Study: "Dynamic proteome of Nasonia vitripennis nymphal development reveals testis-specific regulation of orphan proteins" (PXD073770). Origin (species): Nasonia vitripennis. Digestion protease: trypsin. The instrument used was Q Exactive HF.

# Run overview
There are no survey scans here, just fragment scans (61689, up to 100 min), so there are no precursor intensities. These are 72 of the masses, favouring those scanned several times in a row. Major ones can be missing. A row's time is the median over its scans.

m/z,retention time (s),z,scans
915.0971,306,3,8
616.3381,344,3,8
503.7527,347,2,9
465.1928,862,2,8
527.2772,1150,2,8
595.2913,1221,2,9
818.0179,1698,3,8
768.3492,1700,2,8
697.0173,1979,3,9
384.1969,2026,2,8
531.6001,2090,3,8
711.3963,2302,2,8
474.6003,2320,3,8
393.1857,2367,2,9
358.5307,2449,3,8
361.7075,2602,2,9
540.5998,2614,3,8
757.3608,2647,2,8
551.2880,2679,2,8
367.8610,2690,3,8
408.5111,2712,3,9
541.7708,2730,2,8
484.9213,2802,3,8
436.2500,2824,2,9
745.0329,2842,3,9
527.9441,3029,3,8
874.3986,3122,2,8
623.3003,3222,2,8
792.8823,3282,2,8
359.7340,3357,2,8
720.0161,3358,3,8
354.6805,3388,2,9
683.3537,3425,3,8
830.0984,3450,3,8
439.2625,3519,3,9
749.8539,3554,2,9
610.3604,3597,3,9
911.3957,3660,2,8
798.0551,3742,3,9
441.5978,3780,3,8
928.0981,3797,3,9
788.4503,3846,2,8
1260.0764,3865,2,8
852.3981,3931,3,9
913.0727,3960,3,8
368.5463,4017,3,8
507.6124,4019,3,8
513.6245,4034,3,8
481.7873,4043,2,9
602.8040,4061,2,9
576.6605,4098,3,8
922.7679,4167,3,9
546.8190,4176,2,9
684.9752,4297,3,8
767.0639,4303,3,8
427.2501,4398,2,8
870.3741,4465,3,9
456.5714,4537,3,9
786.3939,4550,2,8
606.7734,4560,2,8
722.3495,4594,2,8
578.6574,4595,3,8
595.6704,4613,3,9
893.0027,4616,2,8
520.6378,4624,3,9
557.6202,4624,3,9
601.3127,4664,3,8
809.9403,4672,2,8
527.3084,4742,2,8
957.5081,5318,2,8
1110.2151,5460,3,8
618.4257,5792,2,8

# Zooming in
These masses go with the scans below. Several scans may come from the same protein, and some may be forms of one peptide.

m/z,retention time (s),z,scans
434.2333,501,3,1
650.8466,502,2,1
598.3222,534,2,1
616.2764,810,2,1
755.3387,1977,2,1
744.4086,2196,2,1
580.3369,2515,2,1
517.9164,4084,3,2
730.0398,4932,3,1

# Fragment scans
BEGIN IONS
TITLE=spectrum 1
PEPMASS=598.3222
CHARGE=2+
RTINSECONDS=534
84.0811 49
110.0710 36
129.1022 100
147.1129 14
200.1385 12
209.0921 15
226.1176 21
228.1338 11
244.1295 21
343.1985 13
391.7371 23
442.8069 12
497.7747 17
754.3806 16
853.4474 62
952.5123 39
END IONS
Putative IDs:
1) DKVVENVQHK, probability 90%
Protein: PWWP domain-containing protein (A0A7M7Q6D9)
Annotated peaks:
* 147.1129 = y1
* 754.3806 = y6
* 853.4474 = y7
* 952.5123 = y8
* 244.1295 = b2
* 343.1985 = b3
* 129.1022 = y1-H2O
* 226.1176 = b2-H2O
* 200.1385 = int VQ-CO
* 228.1338 = int VQ
* 84.0811 = immonium K-NH3
* 110.0710 = immonium H

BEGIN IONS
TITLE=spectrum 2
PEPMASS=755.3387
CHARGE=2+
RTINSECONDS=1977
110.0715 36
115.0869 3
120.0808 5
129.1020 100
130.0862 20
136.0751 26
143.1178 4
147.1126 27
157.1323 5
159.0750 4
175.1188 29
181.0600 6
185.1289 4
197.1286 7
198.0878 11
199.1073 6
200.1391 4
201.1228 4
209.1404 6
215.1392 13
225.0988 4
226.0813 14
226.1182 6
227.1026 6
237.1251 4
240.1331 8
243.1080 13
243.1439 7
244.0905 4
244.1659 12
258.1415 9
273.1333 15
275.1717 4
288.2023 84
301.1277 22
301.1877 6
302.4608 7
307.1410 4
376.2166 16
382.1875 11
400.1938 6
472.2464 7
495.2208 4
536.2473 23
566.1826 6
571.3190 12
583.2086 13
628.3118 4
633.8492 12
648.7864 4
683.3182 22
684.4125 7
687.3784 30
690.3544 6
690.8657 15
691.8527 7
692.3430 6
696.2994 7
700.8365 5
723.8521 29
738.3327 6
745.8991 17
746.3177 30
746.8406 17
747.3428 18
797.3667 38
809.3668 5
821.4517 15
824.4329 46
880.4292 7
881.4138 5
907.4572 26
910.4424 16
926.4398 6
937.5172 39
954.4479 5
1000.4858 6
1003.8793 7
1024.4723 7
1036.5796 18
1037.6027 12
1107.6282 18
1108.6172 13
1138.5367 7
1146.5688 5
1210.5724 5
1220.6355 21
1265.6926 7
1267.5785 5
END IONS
Putative IDs:
1) QNENNLNFC(+57.02)TQK, probability 99%
Protein: PWWP domain-containing protein (A0A7M7Q6D9)
Annotated peaks:
* 147.1126 = y1
* 275.1717 = y2
* 376.2166 = y3
* 536.2473 = y4
* 683.3182 = y5
* 797.3667 = y6
* 910.4424 = y7
* 1024.4723 = y8
* 1138.5367 = y9
* 1267.5785 = y10
* 243.1080 = b2
* 129.1020 = y1-H2O
* 130.0862 = y1-NH3
* 258.1415 = y2-NH3
* 225.0988 = b2-H2O
* 226.0813 = b2-NH3
* 583.2086 = b5-NH3
* 696.2994 = b6-NH3
* 809.3668 = b7-H2O
* 746.8406 = parent-NH3 2+
* 120.0808 = immonium F
* 747.3428 = parent-NH3 2+ 13C
Probably co-isolated: KNSAAVLHGINDLR [z=2] - y1 175.1188, b2 243.1439, y2 288.2023, b6 571.3190, y6 687.3784, y7 824.4329, y8 937.5172, y10 1107.6282, b12 1220.6355, y12 1265.6926

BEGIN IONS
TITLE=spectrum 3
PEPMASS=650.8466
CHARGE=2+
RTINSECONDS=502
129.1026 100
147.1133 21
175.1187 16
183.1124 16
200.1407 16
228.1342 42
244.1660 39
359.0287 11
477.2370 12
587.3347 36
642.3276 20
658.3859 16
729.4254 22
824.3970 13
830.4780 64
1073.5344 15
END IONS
Putative IDs:
1) LNNETAATNKPK, probability 99%
Protein: PWWP domain-containing protein (A0A7M7Q6D9)
Annotated peaks:
* 147.1133 = y1
* 244.1660 = y2
* 658.3859 = y6
* 729.4254 = y7
* 830.4780 = y8
* 228.1342 = b2
* 129.1026 = y1-H2O
* 200.1407 = a2
* 642.3276 = parent-NH3 2+

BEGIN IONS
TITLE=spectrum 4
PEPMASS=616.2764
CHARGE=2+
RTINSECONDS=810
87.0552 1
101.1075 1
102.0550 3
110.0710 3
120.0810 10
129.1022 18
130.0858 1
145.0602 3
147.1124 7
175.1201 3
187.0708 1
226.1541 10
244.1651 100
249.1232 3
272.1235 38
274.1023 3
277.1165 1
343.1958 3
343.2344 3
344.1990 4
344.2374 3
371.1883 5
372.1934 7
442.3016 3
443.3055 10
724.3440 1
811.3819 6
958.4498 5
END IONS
Putative IDs:
1) SGEFSNSSTSTK, probability 90%
Protein: PWWP domain-containing protein (A0A7M7Q6D9)
Annotated peaks:
* 147.1124 = y1
* 724.3440 = y7
* 811.3819 = y8
* 958.4498 = y9
* 145.0602 = b2
* 274.1023 = b3
* 129.1022 = y1-H2O
* 130.0858 = y1-NH3
* 87.0552 = immonium N
* 101.1075 = immonium K
* 102.0550 = immonium E
* 120.0810 = immonium F

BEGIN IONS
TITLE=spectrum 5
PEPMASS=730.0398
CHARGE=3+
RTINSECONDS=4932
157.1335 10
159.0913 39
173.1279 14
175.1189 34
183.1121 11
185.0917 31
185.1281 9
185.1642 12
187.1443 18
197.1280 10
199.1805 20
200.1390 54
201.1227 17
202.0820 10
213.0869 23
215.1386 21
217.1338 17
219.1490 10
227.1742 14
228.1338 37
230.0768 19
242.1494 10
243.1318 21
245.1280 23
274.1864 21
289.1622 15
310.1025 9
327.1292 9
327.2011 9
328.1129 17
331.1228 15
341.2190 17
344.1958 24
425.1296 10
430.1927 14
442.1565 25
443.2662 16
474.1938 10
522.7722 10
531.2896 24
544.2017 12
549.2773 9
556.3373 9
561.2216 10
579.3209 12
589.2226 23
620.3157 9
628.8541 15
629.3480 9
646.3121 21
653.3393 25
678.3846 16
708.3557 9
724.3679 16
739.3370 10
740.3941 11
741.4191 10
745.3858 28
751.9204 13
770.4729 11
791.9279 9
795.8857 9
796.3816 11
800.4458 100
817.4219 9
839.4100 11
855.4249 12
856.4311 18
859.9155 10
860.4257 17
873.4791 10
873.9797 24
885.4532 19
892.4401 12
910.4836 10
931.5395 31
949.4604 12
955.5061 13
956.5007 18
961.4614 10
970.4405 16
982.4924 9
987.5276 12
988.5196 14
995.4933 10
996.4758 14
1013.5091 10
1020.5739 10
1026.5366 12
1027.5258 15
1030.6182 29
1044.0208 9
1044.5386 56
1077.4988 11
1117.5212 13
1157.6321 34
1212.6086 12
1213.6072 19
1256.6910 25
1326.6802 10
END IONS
Putative IDs:
1) DPDNFPFVVLGNKVDLENR, probability 99%
Protein: Rab7 (100114458, K7IQZ8)
Annotated peaks:
* 175.1189 = y1
* 289.1622 = y2
* 531.2896 = y4
* 646.3121 = y5
* 745.3858 = y6
* 873.4791 = y7
* 987.5276 = y8
* 1044.5386 = y9
* 522.7722 = y9 2+
* 1157.6321 = y10
* 579.3209 = y10 2+
* 1256.6910 = y11
* 628.8541 = y11 2+
* 678.3846 = y12 2+
* 751.9204 = y13 2+
* 800.4458 = y14 2+
* 873.9797 = y15 2+
* 988.5196 = y17 2+
* 213.0869 = b2
* 328.1129 = b3
* 442.1565 = b4
* 589.2226 = b5
* 1026.5366 = y9-H2O
* 1027.5258 = y9-NH3
* 791.9279 = y14-NH3 2+
* 310.1025 = b3-H2O
* 425.1296 = b4-NH3
* 185.0917 = a2
* 724.3679 = parent-NH3 3+
* 327.1292 = int PDN
* 344.1958 = int PFV
* 443.2662 = int PFVV

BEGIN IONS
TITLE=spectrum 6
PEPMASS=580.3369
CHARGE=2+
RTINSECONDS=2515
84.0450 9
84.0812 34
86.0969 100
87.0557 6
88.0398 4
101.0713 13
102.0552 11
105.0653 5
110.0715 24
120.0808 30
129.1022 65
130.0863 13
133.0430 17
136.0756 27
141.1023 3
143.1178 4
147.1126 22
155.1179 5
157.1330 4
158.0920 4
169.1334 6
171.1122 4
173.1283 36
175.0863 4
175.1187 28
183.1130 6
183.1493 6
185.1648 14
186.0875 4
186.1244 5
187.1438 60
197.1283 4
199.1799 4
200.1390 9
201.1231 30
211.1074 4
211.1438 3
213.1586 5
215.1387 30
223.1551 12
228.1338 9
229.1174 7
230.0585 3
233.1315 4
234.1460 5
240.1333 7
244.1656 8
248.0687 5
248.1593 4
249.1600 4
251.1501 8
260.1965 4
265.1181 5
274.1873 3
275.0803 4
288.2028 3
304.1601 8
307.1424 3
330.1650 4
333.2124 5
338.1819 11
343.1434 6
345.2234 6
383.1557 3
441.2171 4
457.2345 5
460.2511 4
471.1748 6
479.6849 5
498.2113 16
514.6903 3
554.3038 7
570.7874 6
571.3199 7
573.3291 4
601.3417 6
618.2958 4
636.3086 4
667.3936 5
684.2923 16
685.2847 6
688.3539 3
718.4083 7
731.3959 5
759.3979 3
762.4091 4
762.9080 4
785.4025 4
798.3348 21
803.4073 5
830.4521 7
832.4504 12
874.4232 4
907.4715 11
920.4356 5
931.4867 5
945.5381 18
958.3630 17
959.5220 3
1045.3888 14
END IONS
Putative IDs:
1) TILNSQGIVSK, probability 99%
Protein: PWWP domain-containing protein (A0A7M7Q6D9)
Annotated peaks:
* 147.1126 = y1
* 234.1460 = y2
* 333.2124 = y3
* 718.4083 = y7
* 832.4504 = y8
* 945.5381 = y9
* 215.1387 = b2
* 129.1022 = y1-H2O
* 130.0863 = y1-NH3
* 197.1283 = b2-H2O
* 187.1438 = a2
* 84.0450 = immonium Q-NH3
* 84.0812 = immonium K-NH3
* 86.0969 = immonium L/I
* 87.0557 = immonium N
* 101.0713 = immonium Q
Probably co-isolated: LSC(+57.02)NWC(+57.02)YR [z=2] - y1 175.1187, b2 201.1231, y2 338.1819, y3 498.2113, y4 684.2923, y5 798.3348, y6 958.3630

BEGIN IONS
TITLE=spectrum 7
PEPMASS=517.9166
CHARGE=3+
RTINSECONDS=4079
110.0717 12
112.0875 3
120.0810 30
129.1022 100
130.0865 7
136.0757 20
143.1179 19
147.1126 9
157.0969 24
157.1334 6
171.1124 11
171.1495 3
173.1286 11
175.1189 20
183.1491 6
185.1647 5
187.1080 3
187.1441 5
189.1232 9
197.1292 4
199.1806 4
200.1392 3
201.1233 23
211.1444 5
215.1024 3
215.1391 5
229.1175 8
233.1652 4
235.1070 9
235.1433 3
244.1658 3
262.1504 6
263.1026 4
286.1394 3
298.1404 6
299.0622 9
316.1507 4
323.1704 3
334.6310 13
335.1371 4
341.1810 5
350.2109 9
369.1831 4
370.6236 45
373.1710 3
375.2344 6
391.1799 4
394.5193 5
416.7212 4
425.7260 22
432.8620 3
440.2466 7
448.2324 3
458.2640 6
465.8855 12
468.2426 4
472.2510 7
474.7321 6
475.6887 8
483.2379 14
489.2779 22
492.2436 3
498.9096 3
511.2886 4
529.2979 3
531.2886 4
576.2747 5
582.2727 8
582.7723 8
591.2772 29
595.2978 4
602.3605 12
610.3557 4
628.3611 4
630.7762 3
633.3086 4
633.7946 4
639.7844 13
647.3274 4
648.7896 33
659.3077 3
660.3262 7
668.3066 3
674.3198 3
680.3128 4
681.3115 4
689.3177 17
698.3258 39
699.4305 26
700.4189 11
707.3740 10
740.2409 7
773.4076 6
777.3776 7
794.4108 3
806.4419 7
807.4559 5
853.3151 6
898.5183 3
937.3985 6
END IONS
Putative IDs: no reliable match

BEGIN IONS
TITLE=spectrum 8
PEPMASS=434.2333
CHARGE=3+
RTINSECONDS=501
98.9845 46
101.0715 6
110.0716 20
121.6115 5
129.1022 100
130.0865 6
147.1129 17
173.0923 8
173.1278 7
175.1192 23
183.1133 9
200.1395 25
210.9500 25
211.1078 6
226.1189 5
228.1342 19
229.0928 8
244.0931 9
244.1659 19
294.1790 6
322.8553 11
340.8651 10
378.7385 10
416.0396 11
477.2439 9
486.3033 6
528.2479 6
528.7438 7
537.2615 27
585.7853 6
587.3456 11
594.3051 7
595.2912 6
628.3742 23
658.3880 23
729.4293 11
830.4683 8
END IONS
The same neutral mass as scan 3, at another charge and at about the same time. Recurring here: scan 3's b2, y1, y2, y6, y7 and y8.
Putative IDs:
1) LNNETAATNKPK, probability 99%
Protein: PWWP domain-containing protein (A0A7M7Q6D9)
Annotated peaks:
* 147.1129 = y1
* 244.1659 = y2
* 486.3033 = y4
* 587.3456 = y5
* 294.1790 = y5 2+
* 658.3880 = y6
* 729.4293 = y7
* 830.4683 = y8
* 594.3051 = y11 2+
* 228.1342 = b2
* 129.1022 = y1-H2O
* 130.0865 = y1-NH3
* 585.7853 = y11-NH3 2+
* 211.1078 = b2-NH3
* 200.1395 = a2

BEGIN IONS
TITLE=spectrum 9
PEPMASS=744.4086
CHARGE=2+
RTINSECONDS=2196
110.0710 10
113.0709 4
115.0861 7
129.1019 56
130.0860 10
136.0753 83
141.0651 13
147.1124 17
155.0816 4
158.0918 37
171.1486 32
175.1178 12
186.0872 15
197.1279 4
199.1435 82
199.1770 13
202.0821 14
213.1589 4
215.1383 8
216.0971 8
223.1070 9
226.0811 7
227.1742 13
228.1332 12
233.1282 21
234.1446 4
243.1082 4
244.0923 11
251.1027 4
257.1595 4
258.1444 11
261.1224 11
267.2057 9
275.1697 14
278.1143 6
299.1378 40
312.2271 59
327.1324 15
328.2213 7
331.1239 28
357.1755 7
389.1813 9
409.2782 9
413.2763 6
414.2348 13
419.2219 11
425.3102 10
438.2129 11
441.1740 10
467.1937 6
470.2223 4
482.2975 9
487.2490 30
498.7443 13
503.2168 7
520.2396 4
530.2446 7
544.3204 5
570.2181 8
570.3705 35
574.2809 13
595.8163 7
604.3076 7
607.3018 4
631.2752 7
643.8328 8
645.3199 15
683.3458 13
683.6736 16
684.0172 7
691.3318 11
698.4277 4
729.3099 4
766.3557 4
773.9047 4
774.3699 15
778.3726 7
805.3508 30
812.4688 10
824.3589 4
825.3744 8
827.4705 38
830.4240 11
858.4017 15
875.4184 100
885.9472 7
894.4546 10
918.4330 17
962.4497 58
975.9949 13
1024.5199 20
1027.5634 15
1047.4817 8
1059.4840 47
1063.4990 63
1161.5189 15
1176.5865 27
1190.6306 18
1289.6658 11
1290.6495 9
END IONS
Putative IDs:
1) VVILTSPSSGQSGQK, probability 99%
Protein: PWWP domain-containing protein (A0A7M7Q6D9)
Annotated peaks:
* 147.1124 = y1
* 275.1697 = y2
* 419.2219 = y4
* 604.3076 = y6
* 691.3318 = y7
* 778.3726 = y8
* 875.4184 = y9
* 438.2129 = y9 2+
* 962.4497 = y10
* 1063.4990 = y11
* 1176.5865 = y12
* 1289.6658 = y13
* 199.1435 = b2
* 312.2271 = b3
* 425.3102 = b4
* 129.1019 = y1-H2O
* 130.0860 = y1-NH3
* 257.1595 = y2-H2O
* 258.1444 = y2-NH3
* 171.1486 = a2
* 328.2213 = int ILT
Probably co-isolated: YYNELC(+57.02)ASPDQK [z=2] - b2 327.1324, b3 441.1740, y4 487.2490, b4 570.2181, y5 574.2809, y6 645.3199, y7 805.3508, y8 918.4330, y10 1161.5189

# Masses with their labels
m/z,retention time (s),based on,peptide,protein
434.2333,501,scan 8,LNNETAATNKPK,PWWP domain-containing protein (A0A7M7Q6D9)
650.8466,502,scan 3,LNNETAATNKPK,PWWP domain-containing protein (A0A7M7Q6D9)
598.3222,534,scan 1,DKVVENVQHK,PWWP domain-containing protein (A0A7M7Q6D9)
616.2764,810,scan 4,SGEFSNSSTSTK,PWWP domain-containing protein (A0A7M7Q6D9)
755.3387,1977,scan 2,QNENNLNFC(+57.02)TQK,PWWP domain-containing protein (A0A7M7Q6D9)
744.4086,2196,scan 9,VVILTSPSSGQSGQK,PWWP domain-containing protein (A0A7M7Q6D9)
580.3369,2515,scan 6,TILNSQGIVSK,PWWP domain-containing protein (A0A7M7Q6D9)
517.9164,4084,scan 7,unassigned,-
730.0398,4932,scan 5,DPDNFPFVVLGNKVDLENR,Rab7 (K7IQZ8)

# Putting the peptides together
- Scans 1, 2, 3, 4, 6, 8 and 9: 6 peptides of PWWP domain-containing protein (A0A7M7Q6D9). These scans cover residues 222-233, 665-676, 1386-1400, 1448-1459, 1551-1561 and 1689-1698 of its 2773 residues.